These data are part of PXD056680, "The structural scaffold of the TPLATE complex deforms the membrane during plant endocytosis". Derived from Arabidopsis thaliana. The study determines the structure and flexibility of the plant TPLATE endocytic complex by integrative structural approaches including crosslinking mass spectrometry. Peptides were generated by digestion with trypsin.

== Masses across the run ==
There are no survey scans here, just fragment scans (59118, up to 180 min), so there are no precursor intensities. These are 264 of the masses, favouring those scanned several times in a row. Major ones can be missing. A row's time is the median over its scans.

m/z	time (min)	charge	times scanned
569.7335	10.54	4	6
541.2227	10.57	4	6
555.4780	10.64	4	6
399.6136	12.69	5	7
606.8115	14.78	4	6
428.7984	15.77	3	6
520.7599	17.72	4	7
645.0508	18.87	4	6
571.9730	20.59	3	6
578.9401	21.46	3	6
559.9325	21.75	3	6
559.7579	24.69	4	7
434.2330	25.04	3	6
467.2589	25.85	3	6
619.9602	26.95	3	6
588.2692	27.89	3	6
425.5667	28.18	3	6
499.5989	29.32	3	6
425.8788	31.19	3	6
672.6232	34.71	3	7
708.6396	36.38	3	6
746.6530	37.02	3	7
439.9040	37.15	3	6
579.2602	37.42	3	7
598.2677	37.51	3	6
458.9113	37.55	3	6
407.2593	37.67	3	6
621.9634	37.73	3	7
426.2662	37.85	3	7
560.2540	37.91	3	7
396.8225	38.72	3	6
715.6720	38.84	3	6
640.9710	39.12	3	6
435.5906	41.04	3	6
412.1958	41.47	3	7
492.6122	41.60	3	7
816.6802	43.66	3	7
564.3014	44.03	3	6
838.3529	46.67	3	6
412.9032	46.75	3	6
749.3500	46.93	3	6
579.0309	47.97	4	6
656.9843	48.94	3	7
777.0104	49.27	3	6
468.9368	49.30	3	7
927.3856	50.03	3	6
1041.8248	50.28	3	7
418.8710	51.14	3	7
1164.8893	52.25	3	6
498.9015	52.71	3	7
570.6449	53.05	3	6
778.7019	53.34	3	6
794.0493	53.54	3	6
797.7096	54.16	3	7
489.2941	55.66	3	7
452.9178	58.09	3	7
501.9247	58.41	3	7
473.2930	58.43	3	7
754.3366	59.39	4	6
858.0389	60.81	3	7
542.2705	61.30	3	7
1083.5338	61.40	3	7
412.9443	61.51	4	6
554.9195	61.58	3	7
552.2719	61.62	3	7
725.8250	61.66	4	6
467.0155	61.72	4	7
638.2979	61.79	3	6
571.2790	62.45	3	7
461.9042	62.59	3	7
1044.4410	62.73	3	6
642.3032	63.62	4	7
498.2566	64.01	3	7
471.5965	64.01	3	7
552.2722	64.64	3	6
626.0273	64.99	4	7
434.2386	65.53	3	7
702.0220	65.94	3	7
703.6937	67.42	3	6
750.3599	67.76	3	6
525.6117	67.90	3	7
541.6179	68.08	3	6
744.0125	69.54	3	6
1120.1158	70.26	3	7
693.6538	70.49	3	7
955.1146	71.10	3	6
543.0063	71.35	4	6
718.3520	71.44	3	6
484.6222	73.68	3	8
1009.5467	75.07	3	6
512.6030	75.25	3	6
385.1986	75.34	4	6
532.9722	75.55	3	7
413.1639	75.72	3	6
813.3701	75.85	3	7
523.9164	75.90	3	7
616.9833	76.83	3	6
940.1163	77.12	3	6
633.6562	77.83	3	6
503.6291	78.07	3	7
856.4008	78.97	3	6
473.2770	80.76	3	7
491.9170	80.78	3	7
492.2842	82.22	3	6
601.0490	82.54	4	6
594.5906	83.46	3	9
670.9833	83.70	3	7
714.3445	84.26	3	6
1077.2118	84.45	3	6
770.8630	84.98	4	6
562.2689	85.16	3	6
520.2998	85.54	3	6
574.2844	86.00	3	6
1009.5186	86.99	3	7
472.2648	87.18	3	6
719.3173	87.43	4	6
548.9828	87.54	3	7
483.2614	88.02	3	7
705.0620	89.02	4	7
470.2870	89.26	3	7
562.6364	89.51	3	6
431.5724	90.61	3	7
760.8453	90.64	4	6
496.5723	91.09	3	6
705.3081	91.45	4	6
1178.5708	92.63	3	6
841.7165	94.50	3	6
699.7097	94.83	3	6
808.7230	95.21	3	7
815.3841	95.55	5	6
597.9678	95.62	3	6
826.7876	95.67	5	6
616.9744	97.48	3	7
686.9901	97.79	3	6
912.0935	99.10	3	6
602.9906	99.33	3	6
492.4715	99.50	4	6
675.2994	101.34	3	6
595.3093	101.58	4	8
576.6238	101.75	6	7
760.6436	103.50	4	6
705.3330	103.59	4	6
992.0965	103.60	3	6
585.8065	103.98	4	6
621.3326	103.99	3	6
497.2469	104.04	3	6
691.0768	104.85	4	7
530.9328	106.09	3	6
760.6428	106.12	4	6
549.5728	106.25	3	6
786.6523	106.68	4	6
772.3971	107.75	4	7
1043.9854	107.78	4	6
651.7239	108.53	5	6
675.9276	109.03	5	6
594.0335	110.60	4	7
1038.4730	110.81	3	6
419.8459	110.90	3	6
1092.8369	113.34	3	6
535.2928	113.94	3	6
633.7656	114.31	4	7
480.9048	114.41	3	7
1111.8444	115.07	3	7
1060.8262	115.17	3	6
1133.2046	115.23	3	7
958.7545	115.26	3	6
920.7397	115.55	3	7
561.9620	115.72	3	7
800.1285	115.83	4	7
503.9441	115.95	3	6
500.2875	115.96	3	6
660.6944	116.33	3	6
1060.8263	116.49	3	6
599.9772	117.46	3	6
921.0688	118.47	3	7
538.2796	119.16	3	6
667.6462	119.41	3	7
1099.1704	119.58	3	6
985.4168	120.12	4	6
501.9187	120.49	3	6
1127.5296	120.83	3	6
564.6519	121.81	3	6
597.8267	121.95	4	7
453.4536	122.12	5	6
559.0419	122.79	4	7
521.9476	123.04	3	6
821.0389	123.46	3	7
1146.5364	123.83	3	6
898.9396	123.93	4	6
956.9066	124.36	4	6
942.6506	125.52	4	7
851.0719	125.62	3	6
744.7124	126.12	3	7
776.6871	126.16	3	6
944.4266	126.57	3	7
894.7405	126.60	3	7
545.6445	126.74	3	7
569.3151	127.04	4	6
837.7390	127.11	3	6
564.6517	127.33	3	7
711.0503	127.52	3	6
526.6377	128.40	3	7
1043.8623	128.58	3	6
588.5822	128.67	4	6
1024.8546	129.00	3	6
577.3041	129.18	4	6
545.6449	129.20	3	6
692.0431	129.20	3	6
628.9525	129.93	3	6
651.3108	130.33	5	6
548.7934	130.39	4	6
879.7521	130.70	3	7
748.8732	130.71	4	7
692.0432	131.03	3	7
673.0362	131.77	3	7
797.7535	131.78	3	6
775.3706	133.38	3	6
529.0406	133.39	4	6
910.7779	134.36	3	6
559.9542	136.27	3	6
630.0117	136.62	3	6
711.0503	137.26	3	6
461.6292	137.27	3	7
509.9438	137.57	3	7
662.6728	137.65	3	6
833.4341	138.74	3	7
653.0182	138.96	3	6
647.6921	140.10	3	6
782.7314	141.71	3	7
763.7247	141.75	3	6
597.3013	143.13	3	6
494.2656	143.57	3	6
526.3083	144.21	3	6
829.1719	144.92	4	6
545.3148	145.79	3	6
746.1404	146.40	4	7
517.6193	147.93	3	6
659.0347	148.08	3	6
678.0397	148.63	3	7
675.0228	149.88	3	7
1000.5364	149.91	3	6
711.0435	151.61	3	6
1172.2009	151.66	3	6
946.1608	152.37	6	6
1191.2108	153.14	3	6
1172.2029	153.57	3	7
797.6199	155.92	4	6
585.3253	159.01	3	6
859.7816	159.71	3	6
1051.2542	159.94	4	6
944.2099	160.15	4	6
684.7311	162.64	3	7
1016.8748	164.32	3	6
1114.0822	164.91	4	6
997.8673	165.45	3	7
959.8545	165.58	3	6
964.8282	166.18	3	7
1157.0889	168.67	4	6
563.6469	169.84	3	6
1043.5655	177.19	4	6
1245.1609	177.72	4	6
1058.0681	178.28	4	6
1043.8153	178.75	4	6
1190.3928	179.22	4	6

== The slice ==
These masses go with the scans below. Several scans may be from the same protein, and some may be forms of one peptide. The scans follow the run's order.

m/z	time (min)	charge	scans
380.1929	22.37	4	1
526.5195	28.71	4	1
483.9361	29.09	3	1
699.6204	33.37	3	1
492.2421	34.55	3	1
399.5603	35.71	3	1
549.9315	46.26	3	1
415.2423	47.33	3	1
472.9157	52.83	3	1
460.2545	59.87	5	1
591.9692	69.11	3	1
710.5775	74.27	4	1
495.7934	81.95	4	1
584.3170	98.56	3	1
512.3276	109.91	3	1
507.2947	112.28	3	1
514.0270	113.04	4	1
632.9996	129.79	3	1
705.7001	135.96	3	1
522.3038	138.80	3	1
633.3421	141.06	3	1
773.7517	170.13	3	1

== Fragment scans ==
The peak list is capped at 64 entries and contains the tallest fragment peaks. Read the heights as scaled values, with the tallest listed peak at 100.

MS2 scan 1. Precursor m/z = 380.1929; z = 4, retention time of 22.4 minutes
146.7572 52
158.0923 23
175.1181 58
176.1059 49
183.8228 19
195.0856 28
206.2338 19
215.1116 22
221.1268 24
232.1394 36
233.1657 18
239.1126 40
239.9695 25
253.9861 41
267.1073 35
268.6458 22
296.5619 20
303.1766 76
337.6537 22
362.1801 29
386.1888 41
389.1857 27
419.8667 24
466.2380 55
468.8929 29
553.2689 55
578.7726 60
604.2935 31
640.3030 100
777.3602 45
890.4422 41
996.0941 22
Peak labels:
640.3030: y6
303.1766: y3
578.7726: y10++
175.1181: y1
466.2380: y4
553.2689: y5
777.3602: y7
386.1888: y10+++
890.4422: y8
239.1126: int(TH)
232.1394: y2
267.1073: int(HE)
468.8929: y12+++
389.1857: y7++
419.8667: y11+++
158.0923: y1-NH3
215.1116: y2-NH3
233.1657: a2
Best match: IFTHEIHSSYAGR
Probability correct: 99%

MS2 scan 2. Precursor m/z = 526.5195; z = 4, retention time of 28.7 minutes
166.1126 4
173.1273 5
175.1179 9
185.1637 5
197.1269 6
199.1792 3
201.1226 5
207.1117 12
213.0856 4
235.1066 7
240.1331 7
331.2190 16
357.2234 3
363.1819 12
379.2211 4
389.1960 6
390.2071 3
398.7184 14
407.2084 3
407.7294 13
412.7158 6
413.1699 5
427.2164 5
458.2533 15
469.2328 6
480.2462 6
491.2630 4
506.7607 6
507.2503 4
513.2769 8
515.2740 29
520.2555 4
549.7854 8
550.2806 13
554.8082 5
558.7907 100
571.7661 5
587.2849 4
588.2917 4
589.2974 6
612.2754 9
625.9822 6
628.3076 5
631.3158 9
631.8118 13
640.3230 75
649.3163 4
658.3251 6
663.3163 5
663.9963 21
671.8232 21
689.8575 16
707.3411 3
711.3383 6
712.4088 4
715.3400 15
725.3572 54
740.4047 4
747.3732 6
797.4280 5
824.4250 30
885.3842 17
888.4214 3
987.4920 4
Peak labels:
558.7907: y10++
640.3230: y11++
725.3572: b6
824.4250: b7
515.2740: y9++
663.9963: y17+++
689.8575: y12++
331.2190: y2
458.2533: y8++
631.8118: y11-NH3++
550.2806: y10-NH3++
407.7294: y7++
363.1819: b6++
175.1179: y1
631.3158: y11-H2O++
549.7854: y10-H2O++
513.2769: b4
625.9822: y16+++
412.7158: b7++
747.3732: y13++
506.7607: y9-NH3++
797.4280: y7-NH3
427.2164: y11+++
166.1126: y2++
987.4920: b8
740.4047: y6-NH3
379.2211: y6++
213.0856: int(PD)
707.3411: b6-H2O
Best match: LNREPDVYSNTGPITDRR
Probability correct: 99%

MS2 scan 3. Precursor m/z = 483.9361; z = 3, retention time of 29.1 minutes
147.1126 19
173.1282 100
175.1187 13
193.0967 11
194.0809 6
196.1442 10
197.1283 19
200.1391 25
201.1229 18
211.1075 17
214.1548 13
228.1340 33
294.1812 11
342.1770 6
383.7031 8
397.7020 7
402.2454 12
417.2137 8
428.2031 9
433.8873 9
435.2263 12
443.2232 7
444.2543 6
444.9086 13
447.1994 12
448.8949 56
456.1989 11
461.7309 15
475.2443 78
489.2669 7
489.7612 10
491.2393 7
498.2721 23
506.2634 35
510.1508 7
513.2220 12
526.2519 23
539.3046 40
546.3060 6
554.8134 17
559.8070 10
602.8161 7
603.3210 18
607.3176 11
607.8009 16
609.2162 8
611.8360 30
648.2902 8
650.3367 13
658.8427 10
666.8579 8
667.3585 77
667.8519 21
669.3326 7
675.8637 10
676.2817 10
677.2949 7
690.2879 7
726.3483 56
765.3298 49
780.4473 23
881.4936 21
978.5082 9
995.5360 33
Peak labels:
667.3585: y5
539.3046: y4
228.1340: b2
995.5360: y8
611.8360: y10++
200.1391: a2
498.2721: y8++
780.4473: y6
881.4936: y7
603.3210: y10-NH3++
554.8134: y9++
211.1075: b2-NH3
175.1187: y1
650.3367: y5-NH3
402.2454: y3
489.7612: y8-NH3++
675.8637: y11++
978.5082: y8-NH3
666.8579: y11-H2O++
489.2669: y8-H2O++
443.2232: int(NLNT)
342.1770: b3
546.3060: y9-NH3++
Best match: VQNLNTLQHNLR
Probability correct: 99%

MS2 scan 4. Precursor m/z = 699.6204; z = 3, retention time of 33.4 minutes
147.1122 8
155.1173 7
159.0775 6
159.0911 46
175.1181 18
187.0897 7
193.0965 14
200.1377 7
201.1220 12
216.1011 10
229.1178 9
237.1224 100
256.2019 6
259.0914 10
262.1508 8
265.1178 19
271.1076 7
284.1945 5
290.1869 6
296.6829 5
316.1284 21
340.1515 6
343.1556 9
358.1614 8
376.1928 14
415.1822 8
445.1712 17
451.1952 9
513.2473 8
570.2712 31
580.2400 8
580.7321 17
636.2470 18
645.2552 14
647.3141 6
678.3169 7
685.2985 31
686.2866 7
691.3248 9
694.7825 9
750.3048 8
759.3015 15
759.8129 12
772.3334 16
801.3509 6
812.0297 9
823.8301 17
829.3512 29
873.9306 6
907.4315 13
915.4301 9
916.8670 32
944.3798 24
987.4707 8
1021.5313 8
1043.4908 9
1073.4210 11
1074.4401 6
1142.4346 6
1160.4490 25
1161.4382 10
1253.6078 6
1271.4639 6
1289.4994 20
Peak labels:
237.1224: a2
159.0911: imm. W
916.8670: y16++
685.2985: y6
570.2712: y5
829.3512: y8
1160.4490: y11
944.3798: y9
316.1284: int(WE)
1289.4994: y12
265.1178: b2
636.2470: y12-H2O++
175.1181: y1
580.7321: y11++
445.1712: int(WEE)
823.8301: y15++
772.3334: y7
759.3015: y14++
645.2552: y12++
376.1928: y3
201.1220: int(EV-CO)
1073.4210: y10
259.0914: int(EE)
451.1952: b3
694.7825: y13++
343.1556: y6++
229.1178: int(EV)
358.1614: int(EEV)
262.1508: y2
580.2400: b4
513.2473: y4
750.3048: y14-H2O++
415.1822: y8++
1142.4346: y11-H2O
340.1515: int(EEV-H2O)
1271.4639: y12-H2O
Best match: TYWEEVESEDGSN[Deamidated]GHNSR
Probability correct: 99%

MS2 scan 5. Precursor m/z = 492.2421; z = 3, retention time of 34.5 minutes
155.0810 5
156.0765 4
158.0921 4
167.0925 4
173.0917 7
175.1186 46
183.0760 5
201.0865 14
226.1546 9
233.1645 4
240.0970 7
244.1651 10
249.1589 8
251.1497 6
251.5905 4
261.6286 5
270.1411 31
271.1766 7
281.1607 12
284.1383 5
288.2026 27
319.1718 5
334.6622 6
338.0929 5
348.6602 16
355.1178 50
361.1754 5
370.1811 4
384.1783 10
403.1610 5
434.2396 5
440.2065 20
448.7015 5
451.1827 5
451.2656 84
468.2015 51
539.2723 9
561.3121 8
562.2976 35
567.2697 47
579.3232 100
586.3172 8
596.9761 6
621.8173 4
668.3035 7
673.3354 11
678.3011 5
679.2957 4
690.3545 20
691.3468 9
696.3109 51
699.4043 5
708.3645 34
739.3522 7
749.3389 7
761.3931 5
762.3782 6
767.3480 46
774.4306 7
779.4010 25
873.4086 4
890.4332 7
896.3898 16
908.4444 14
Peak labels:
579.3232: y4
451.2656: y3
468.2015: b4
696.3109: b6
355.1178: b3
567.2697: b5
767.3480: b7
175.1186: y1
562.2976: y4-NH3
708.3645: y5
288.2026: y2
779.4010: y6
690.3545: y5-H2O
440.2065: a4
348.6602: b6++
896.3898: b8
201.0865: int(EA)
908.4444: y7
384.1783: b7++
539.2723: a5
561.3121: y4-H2O
173.0917: int(EA-CO)
739.3522: a7
749.3389: b7-H2O
271.1766: y2-NH3
890.4332: y7-H2O
762.3782: y6-NH3
251.1497: int(HL)
434.2396: y3-NH3
284.1383: b5++
183.0760: int(EA-H2O)
761.3931: y6-H2O
448.7015: b8++
678.3011: b6-H2O
158.0921: y1-NH3
Best match: C[Carbamidomethyl]GHLVEAEQYIR
Probability correct: 99%

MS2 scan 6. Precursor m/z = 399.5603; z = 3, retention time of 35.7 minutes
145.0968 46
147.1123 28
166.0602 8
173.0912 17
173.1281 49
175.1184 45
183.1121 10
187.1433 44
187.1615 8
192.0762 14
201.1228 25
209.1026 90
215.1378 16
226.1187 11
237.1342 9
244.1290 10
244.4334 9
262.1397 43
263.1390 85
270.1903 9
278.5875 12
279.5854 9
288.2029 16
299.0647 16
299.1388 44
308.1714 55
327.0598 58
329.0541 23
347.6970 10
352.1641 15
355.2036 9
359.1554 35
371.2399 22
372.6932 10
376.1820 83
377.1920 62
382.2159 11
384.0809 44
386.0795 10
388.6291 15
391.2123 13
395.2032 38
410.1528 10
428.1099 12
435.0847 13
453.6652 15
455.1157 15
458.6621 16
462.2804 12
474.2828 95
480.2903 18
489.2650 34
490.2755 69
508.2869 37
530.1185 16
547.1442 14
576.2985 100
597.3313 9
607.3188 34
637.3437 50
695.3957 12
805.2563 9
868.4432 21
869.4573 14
Peak labels:
576.2985: y5
209.1026: b2
376.1820: y3
490.2755: b5-H2O
377.1920: b4-H2O
308.1714: b3
262.1397: y2
395.2032: b4
508.2869: b5
359.1554: y3-NH3
489.2650: y4
147.1123: y1
480.2903: a5
244.1290: y2-H2O
Best match: AHVSLLSLNDK
Probability correct: 99%

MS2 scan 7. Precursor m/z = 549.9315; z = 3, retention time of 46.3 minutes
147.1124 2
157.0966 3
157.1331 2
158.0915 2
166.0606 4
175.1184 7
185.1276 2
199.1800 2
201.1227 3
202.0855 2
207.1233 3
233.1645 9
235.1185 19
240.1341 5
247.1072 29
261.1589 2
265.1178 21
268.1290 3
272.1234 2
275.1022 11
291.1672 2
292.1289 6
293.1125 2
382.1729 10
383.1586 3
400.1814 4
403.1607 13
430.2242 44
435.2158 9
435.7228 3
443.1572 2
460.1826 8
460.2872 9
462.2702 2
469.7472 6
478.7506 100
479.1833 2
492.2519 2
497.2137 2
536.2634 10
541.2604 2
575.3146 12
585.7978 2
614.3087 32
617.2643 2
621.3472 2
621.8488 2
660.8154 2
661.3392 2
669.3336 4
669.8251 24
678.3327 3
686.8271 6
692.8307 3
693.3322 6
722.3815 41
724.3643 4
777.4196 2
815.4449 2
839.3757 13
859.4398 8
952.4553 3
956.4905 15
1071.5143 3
Peak labels:
478.7506: y8++
430.2242: y7++
722.3815: y6
614.3087: y11++
669.8251: y12-NH3++
265.1178: a2
235.1185: int(PH)
956.4905: y8
403.1607: b3-H2O
575.3146: y5
275.1022: b2-H2O
536.2634: y9++
460.2872: y4
460.1826: b4-H2O
859.4398: y7
175.1184: y1
469.7472: y8-H2O++
292.1289: int(YQ)
669.3336: y12-H2O++
400.1814: int(QGVD)
207.1233: int(PH-CO)
1071.5143: y9
678.3327: y12++
157.0966: int(GV)
293.1125: b2
272.1234: int(GVD)
157.1331: int(IA-CO)
497.2137: int(DPHF)
185.1276: int(IA)
158.0915: y1-NH3
585.7978: y10++
Best match: EYQGVDPHFDTIAR
Probability correct: 99%

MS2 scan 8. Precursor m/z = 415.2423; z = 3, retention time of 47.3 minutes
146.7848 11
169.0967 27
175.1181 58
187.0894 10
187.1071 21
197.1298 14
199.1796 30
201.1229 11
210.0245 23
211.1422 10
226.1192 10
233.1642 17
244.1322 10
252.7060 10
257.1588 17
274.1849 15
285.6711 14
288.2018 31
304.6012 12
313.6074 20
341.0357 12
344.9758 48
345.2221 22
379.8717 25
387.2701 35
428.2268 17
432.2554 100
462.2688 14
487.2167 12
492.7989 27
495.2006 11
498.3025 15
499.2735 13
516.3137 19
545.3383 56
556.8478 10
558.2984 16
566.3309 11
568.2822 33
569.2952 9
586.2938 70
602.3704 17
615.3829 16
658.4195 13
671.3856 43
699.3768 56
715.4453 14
Peak labels:
432.2554: y4
586.2938: b5
175.1181: y1
545.3383: y5
699.3768: b6
671.3856: a6
568.2822: b5-H2O
345.2221: y3
428.2268: b3
257.1588: y2-NH3
558.2984: a5
274.1849: y2
658.4195: y6
201.1229: int(SI)
Best match: [Carbamidomethyl]-RVDASILSAVR
Probability correct: 60%
Competing matches: RVD[Carbamidomethyl]ASILSAVR (10%)
Too few site-determining ions to place the modification firmly.

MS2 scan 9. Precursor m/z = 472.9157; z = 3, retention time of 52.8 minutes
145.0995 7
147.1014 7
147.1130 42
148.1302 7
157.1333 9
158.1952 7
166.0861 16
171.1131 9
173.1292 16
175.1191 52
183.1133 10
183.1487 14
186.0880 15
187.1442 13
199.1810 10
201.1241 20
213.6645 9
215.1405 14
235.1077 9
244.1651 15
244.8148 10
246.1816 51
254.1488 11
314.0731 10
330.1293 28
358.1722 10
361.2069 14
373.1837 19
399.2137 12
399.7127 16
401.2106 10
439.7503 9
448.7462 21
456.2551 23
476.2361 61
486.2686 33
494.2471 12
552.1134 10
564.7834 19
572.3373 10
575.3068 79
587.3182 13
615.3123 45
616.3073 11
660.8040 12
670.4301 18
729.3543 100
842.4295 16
Peak labels:
729.3543: b6
575.3068: y5
476.2361: y4
246.1816: y2
615.3123: b5
147.1130: y1
486.2686: b4
330.1293: int(VDD)
373.1837: b3
361.2069: y3
587.3182: a5
Best match: TRDLENLVDDVK
Probability correct: 99%

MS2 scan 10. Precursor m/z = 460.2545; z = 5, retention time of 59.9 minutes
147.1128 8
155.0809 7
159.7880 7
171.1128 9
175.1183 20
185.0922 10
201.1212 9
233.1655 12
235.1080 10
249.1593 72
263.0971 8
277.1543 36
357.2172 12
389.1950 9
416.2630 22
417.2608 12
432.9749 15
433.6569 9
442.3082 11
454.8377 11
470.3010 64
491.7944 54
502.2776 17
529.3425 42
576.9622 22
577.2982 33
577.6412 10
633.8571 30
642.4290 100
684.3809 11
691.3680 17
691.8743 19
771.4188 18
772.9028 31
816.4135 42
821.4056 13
Peak labels:
470.3010: b4
491.7944: y9++
816.4135: y14++
577.2982: y15+++ M+1
772.9028: y13++
633.8571: y11++
576.9622: y15+++
175.1183: y1
691.8743: y12++ M+1
691.3680: y12++
357.2172: b3
Best match: KEVIVPSYDFHPIRPTTAAR
Probability correct: 90%

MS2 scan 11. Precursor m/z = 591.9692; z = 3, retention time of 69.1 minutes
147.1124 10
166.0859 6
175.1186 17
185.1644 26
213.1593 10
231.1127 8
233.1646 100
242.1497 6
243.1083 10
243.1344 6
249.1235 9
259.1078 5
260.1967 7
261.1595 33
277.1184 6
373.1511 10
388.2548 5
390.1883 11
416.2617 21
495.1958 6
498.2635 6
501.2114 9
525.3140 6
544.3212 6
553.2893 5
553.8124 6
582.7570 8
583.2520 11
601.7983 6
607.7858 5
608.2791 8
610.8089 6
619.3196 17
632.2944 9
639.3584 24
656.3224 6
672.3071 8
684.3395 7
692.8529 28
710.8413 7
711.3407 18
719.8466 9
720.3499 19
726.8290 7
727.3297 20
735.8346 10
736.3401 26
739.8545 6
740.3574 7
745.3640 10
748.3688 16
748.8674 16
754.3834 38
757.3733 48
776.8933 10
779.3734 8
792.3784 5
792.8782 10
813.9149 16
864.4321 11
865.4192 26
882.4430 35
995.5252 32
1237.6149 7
Peak labels:
233.1646: a2
757.3733: y13++
754.3834: y7
882.4430: y8
261.1595: b2
995.5252: y9
692.8529: y12++
865.4192: y8-NH3
639.3584: y6
619.3196: y11++
813.9149: y14++
748.3688: y13-H2O++
748.8674: y13-H2O++ M+1
864.4321: y8-H2O
147.1124: y1
243.1083: int(NQ)
249.1235: int(EF-CO)
779.3734: b6
260.1967: y2
684.3395: y12-NH3++
243.1344: int(LE)
498.2635: y9++
277.1184: int(EF)
525.3140: y4
610.8089: y11-NH3++
242.1497: int(QL)
259.1078: int(EF-H2O)
388.2548: y3
553.2893: y10-H2O++
Best match: FLEFNQLQDGGHQLK
Probability correct: 99%

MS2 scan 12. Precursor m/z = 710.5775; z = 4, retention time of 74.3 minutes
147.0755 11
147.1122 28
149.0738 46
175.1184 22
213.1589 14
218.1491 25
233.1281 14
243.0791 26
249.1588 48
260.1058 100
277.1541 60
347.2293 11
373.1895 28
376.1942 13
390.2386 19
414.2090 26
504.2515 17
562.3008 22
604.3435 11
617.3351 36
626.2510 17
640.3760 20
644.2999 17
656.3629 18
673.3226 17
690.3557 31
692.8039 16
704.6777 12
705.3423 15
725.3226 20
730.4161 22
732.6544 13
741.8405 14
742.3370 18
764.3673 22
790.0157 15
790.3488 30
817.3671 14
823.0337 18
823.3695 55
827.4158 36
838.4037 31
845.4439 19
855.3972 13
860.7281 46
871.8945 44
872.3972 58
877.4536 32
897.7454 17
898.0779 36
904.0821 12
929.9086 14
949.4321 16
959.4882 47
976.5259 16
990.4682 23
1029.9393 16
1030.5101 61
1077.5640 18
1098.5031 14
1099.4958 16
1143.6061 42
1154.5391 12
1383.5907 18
Peak labels:
260.1058: b2
872.3972: y14++ M+1
823.3695: y13++
860.7281: y22+++
871.8945: y14++
827.4158: y7
690.3557: y6
790.3488: y20+++ M+1
373.1895: b3
147.1122: y1
414.2090: y7++
243.0791: b2-NH3
218.1491: y2
990.4682: y8
562.3008: y5
764.3673: b7-NH3
1383.5907: y11
823.0337: y21+++
742.3370: y12++ M+1
673.3226: y6-NH3
1029.9393: y17++
790.0157: y20+++
741.8405: y12++
732.6544: y18+++
Best match: MQLVATHSNDPYVDDYYHQAC[Carbamidomethyl]LAK
Probability correct: 99%

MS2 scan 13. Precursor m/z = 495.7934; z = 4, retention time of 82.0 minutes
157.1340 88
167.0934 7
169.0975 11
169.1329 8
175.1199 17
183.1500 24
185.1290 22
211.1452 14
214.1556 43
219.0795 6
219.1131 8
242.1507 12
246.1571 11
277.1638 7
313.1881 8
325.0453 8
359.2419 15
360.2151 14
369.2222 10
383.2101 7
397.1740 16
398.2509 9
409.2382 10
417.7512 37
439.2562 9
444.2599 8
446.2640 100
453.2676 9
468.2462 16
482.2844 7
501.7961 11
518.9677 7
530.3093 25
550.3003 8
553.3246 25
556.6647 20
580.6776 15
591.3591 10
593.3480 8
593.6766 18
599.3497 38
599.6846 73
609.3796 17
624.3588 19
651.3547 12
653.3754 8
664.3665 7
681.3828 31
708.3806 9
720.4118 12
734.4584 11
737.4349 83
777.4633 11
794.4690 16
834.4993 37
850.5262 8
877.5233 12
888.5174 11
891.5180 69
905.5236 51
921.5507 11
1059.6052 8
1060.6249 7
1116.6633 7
Peak labels:
446.2640: y7++
157.1340: a2
599.6846: y15+++ M+1
891.5180: y7
214.1556: int(IQ-CO)
599.3497: y15+++
417.7512: y14++++
834.4993: y14++
681.3828: y5
530.3093: y9++
553.3246: y4
183.1500: int(PL-CO)
185.1290: b2
556.6647: y14+++
175.1199: y1
794.4690: y6
359.2419: y3
211.1452: int(PL)
242.1507: int(IQ)
921.5507: b8
169.0975: int(PA)
246.1571: y2
398.2509: int(QLR)
1059.6052: y9
313.1881: b3
518.9677: y13+++
277.1638: y4++
Best match: AIQLRPLEPAPIQH[Carbamidomethyl]LAR
Probability correct: 75%

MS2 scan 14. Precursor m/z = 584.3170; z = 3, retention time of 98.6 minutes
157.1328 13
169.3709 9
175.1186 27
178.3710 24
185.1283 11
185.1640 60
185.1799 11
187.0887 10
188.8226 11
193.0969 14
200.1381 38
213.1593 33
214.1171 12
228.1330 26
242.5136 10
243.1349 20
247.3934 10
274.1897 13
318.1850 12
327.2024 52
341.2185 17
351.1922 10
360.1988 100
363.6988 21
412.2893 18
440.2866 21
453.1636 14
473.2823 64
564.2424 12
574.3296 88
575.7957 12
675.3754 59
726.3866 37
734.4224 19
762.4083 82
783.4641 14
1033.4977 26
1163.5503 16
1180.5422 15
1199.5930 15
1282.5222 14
Peak labels:
360.1988: y3
574.3296: y5
762.4083: y7
473.2823: y4
185.1640: a2
675.3754: y6
327.2024: b3
200.1381: int(NI-CO)
213.1593: b2
175.1186: y1
228.1330: int(NI)
440.2866: b4
243.1349: int(LE)
412.2893: a4
341.2185: int(NIL)
214.1171: int(VN)
Best match: LVNILESGYSTTIGQR
Probability correct: 99%

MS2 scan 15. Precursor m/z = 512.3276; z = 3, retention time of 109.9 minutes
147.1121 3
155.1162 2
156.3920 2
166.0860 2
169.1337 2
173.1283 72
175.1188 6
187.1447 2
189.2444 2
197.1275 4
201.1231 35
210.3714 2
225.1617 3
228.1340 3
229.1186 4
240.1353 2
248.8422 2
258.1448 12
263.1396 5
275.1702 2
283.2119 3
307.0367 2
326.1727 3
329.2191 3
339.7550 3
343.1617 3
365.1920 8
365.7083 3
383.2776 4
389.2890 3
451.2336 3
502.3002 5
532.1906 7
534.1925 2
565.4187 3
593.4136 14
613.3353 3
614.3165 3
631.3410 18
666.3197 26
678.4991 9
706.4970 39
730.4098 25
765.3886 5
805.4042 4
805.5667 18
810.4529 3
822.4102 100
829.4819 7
Peak labels:
706.4970: b6
730.4098: y6
631.3410: y5
805.5667: b7
593.4136: b5
258.1448: y2-NH3
678.4991: a6
829.4819: y7
502.3002: y4
383.2776: b3
614.3165: y5-NH3
565.4187: a5
343.1617: int(VEN)
365.7083: y6++
147.1121: y1
613.3353: y5-H2O
275.1702: y2
Best match: LLRPLLVVENLQK
Probability correct: 99%

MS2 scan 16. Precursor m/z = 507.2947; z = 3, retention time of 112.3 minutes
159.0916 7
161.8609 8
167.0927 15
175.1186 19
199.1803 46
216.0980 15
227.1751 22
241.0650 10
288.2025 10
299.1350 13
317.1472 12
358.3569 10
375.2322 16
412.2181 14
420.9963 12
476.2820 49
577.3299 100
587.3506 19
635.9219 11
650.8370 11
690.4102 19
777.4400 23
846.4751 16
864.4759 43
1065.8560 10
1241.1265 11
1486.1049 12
Peak labels:
577.3299: y5
476.2820: y4
199.1803: a2
864.4759: y8
777.4400: y7
227.1751: b2
175.1186: y1
690.4102: y6
375.2322: y3
216.0980: int(SQ)
299.1350: int(SQT-H2O)
317.1472: int(SQT)
288.2025: y2
Best match: LISQTISSLTTSLR
Probability correct: 99%

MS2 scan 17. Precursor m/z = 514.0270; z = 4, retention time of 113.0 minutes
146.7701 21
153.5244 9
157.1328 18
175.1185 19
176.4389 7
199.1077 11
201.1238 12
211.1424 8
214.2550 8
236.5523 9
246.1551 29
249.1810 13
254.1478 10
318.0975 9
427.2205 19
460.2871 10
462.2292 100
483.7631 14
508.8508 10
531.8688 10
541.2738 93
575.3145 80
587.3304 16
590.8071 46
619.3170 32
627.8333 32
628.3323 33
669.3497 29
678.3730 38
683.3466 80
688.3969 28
Peak labels:
462.2292: y4
541.2738: b9++
683.3466: b12++
575.3145: y5
590.8071: b10++
619.3170: b11++
246.1551: y2
688.3969: y6
175.1185: y1
427.2205: b7++
587.3304: b5
483.7631: b8++
201.1238: int(LS)
Best match: RFSPVHELDVGQILSEAR
Probability correct: 99%

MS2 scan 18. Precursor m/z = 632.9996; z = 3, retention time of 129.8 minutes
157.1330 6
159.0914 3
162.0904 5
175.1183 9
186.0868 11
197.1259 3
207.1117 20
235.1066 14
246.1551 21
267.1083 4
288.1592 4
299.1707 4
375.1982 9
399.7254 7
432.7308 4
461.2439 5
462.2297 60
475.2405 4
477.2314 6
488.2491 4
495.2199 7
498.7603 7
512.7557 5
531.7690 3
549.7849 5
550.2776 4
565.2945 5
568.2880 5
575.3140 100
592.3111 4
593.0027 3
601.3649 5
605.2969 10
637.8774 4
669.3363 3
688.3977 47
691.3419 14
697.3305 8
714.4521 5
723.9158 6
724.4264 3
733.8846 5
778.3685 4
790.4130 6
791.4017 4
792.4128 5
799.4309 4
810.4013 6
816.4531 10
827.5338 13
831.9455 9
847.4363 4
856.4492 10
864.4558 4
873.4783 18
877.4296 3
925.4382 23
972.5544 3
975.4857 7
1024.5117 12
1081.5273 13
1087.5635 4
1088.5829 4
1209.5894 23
Relative to scan 17, this peptide measures about 156.10 Da lighter. Shared peaks include scan 17's y1, y2, y4, y5 and y6. Shifted by that mass, divided by the ion's charge: scan 17's b10++ to 512.7557 (b9++ here), b12++ to 605.2969 (b11++ here).
Peak labels:
575.3140: y5
462.2297: y4
688.3977: y6
925.4382: b8
1209.5894: b11
246.1551: y2
207.1117: a2
873.4783: y8
691.3419: int(PVHELD)
235.1066: b2
1081.5273: b10
1024.5117: b9
186.0868: int(GQ)
856.4492: y8-NH3
605.2969: b11++
816.4531: y7
831.9455: y15++
175.1183: y1
375.1982: y3
697.3305: b6
495.2199: int(HELD)
399.7254: y7-H2O++
810.4013: b7
512.7557: b9++
568.2880: b5
792.4128: b7-H2O
733.8846: y13++
288.1592: y5++
799.4309: y7-NH3
550.2776: b5-H2O
267.1083: int(HE)
299.1707: int(GQI)
592.3111: y11-NH3++
1087.5635: y10
669.3363: a6
197.1259: int(PV)
972.5544: y9
Best match: FSPVHELDVGQILSEAR
Probability correct: 99%

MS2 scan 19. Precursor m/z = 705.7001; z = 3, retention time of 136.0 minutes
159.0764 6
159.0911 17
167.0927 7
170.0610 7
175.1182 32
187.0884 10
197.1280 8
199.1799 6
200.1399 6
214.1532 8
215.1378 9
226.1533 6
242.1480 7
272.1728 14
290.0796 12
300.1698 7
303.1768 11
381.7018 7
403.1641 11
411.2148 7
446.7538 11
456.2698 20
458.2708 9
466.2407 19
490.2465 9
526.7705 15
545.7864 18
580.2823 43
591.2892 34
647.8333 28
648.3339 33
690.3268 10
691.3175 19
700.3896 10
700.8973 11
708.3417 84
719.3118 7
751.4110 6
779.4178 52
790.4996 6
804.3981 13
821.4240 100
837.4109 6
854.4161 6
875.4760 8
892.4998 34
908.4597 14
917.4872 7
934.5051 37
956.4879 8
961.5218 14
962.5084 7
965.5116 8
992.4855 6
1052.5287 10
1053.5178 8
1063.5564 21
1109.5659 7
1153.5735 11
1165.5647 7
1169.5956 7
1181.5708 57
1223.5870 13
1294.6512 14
Peak labels:
821.4240: y6
708.3417: y5
1181.5708: b9
779.4178: b6
580.2823: y4
934.5051: y7
591.2892: b9++
892.4998: b7
648.3339: b10++ M+1
175.1182: y1
647.8333: b10++
1063.5564: y8
456.2698: b3
691.3175: y5-NH3
466.2407: y3
159.0911: imm. W
526.7705: b8++
1294.6512: b10
908.4597: y14++
272.1728: a2
804.3981: y6-NH3
1223.5870: y9
290.0796: int(C[Carbamidomethyl]E)
1153.5735: a9
403.1641: int(EIC[Carbamidomethyl])
446.7538: b7++
303.1768: y2
1052.5287: b8
956.4879: y15-NH3++
214.1532: int(LQ-CO)
875.4760: b7-NH3
411.2148: y6++
917.4872: y7-NH3
242.1480: int(LQ)
300.1698: b2
381.7018: b6-NH3++
Best match: WLRPPEIC[Carbamidomethyl]EILQNYQR
Probability correct: 99%

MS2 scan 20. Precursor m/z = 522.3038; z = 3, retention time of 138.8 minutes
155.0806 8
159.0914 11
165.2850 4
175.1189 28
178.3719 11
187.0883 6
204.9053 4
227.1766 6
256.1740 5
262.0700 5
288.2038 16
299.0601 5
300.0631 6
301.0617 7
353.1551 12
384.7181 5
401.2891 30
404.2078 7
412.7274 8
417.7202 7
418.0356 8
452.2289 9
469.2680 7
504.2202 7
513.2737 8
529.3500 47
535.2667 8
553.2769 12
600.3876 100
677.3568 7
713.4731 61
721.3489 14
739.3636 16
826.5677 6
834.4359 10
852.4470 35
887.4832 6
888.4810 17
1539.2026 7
Peak labels:
600.3876: y5
713.4731: y6
529.3500: y4
852.4470: b7
401.2891: y3
175.1189: y1
739.3636: b6
288.2038: y2
721.3489: b6-H2O
553.2769: b5
353.1551: b3
159.0914: imm. W
834.4359: b7-H2O
452.2289: b4
535.2667: b5-H2O
417.7202: b7-H2O++
826.5677: y7
227.1766: int(LL)
Best match: TNHVTWLLAQIIR
Probability correct: 99%

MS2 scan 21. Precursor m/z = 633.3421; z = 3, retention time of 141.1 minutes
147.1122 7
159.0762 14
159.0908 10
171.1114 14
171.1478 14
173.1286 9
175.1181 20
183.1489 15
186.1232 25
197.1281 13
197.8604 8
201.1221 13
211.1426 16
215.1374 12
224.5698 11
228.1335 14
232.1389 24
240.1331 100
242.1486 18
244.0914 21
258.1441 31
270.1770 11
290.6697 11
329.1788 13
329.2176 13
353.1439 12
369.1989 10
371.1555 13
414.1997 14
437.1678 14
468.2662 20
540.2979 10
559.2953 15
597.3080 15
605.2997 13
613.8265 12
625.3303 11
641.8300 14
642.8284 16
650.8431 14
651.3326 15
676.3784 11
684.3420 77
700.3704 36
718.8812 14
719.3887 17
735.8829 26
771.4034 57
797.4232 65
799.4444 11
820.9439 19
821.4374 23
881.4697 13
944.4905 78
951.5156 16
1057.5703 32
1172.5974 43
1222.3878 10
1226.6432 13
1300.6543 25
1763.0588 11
Peak labels:
240.1331: b3-H2O
944.4905: y8
684.3420: y6
797.4232: y7
771.4034: y14++
1172.5974: y10
700.3704: y12++
1057.5703: y9
258.1441: b3
735.8829: y13++
1300.6543: y11
232.1389: y2
244.0914: int(QD)
468.2662: y4
175.1181: y1
820.9439: y15++
242.1486: int(VAA)
597.3080: y5
641.8300: y11-H2O++
171.1114: int(VA)
414.1997: int(AVQD)
650.8431: y11++
228.1335: int(VQ)
159.0762: b2
201.1221: int(TV)
369.1989: y3
173.1286: int(TV-CO)
Best match: GTVVAAVQDLFISEVHGR
Probability correct: 99%

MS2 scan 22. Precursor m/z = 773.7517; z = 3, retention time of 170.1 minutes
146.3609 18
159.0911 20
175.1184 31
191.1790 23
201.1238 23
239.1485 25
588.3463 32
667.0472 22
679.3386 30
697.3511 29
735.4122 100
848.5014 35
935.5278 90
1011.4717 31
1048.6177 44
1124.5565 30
Peak labels:
735.4122: y6
935.5278: y8
1048.6177: y9
848.5014: y7
588.3463: y5
175.1184: y1
1011.4717: b10
679.3386: b7-H2O
1124.5565: b11
697.3511: b7
201.1238: int(LS)
Best match: EGSPVNLGEQIFLSIFNVVTR
Probability correct: 90%

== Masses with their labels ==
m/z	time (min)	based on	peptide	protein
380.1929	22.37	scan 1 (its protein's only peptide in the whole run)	IFTHEIHSSYAGR	Translation initiation factor eIF2B subunit epsilon (O64760) (rests on one peptide)
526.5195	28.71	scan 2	LNREPDVYSNTGPITDRR	PAT1
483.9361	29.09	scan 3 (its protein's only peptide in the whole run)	VQNLNTLQHNLR	Sucrose synthase (A0A5S9XHE2) (rests on one peptide)
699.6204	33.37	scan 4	TYWEEVESEDGSN[Deamidated]GHNSR	CAMTA3
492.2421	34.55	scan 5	C[Carbamidomethyl]GHLVEAEQYIR	PCMP-H66
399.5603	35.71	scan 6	AHVSLLSLNDK	CAMTA3
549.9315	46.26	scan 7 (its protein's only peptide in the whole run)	EYQGVDPHFDTIAR	AUG4 (rests on one peptide)
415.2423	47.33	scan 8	[Carbamidomethyl]-RVDASILSAVR (uncertain)	VPS53, if the peptide is right
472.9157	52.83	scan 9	TRDLENLVDDVK	AT5G14540 protein (B9DHK3)
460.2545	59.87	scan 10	KEVIVPSYDFHPIRPTTAAR	Proline-rich receptor-like kinase, putative (DUF1421) (F4J3J5)
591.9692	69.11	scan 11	FLEFNQLQDGGHQLK	PAT1
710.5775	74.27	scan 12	MQLVATHSNDPYVDDYYHQAC[Carbamidomethyl]LAK	PAT1
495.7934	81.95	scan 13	AIQLRPLEPAPIQH[Carbamidomethyl]LAR (uncertain)	CLO (or a close relative), if the peptide is right
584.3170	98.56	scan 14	LVNILESGYSTTIGQR	NUP160
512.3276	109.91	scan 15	LLRPLLVVENLQK	NRPD2
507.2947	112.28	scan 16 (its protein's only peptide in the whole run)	LISQTISSLTTSLR	TUBA1 (rests on one peptide)
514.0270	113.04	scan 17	RFSPVHELDVGQILSEAR	CAMTA3
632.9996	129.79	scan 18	FSPVHELDVGQILSEAR	CAMTA3
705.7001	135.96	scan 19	WLRPPEIC[Carbamidomethyl]EILQNYQR	CAMTA3
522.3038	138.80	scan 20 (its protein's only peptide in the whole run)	TNHVTWLLAQIIR	MED23 (rests on one peptide)
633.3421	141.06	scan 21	GTVVAAVQDLFISEVHGR	NUP160
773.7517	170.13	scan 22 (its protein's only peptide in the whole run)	EGSPVNLGEQIFLSIFNVVTR	CYP706A1 (rests on one peptide)

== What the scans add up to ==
- Scans 2, 11 and 12: 3 peptides of Protein PAT1 homolog (PAT1, Q0WPK4). These scans cover residues 95-112, 403-426 and 529-543 of its 793 residues.
- Scans 4, 6, 17, 18 and 19: 5 peptides of Calmodulin-binding transcription activator 3 (CAMTA3, Q8GSA7). These scans cover residues 6-23, 26-41, 428-445 and 760-770 of its 1032 residues.
- Scans 14 and 21: 2 peptides of Nuclear pore complex protein NUP160 (NUP160, Q9C811). These scans cover residues 222-239 and 597-612 of its 1495 residues.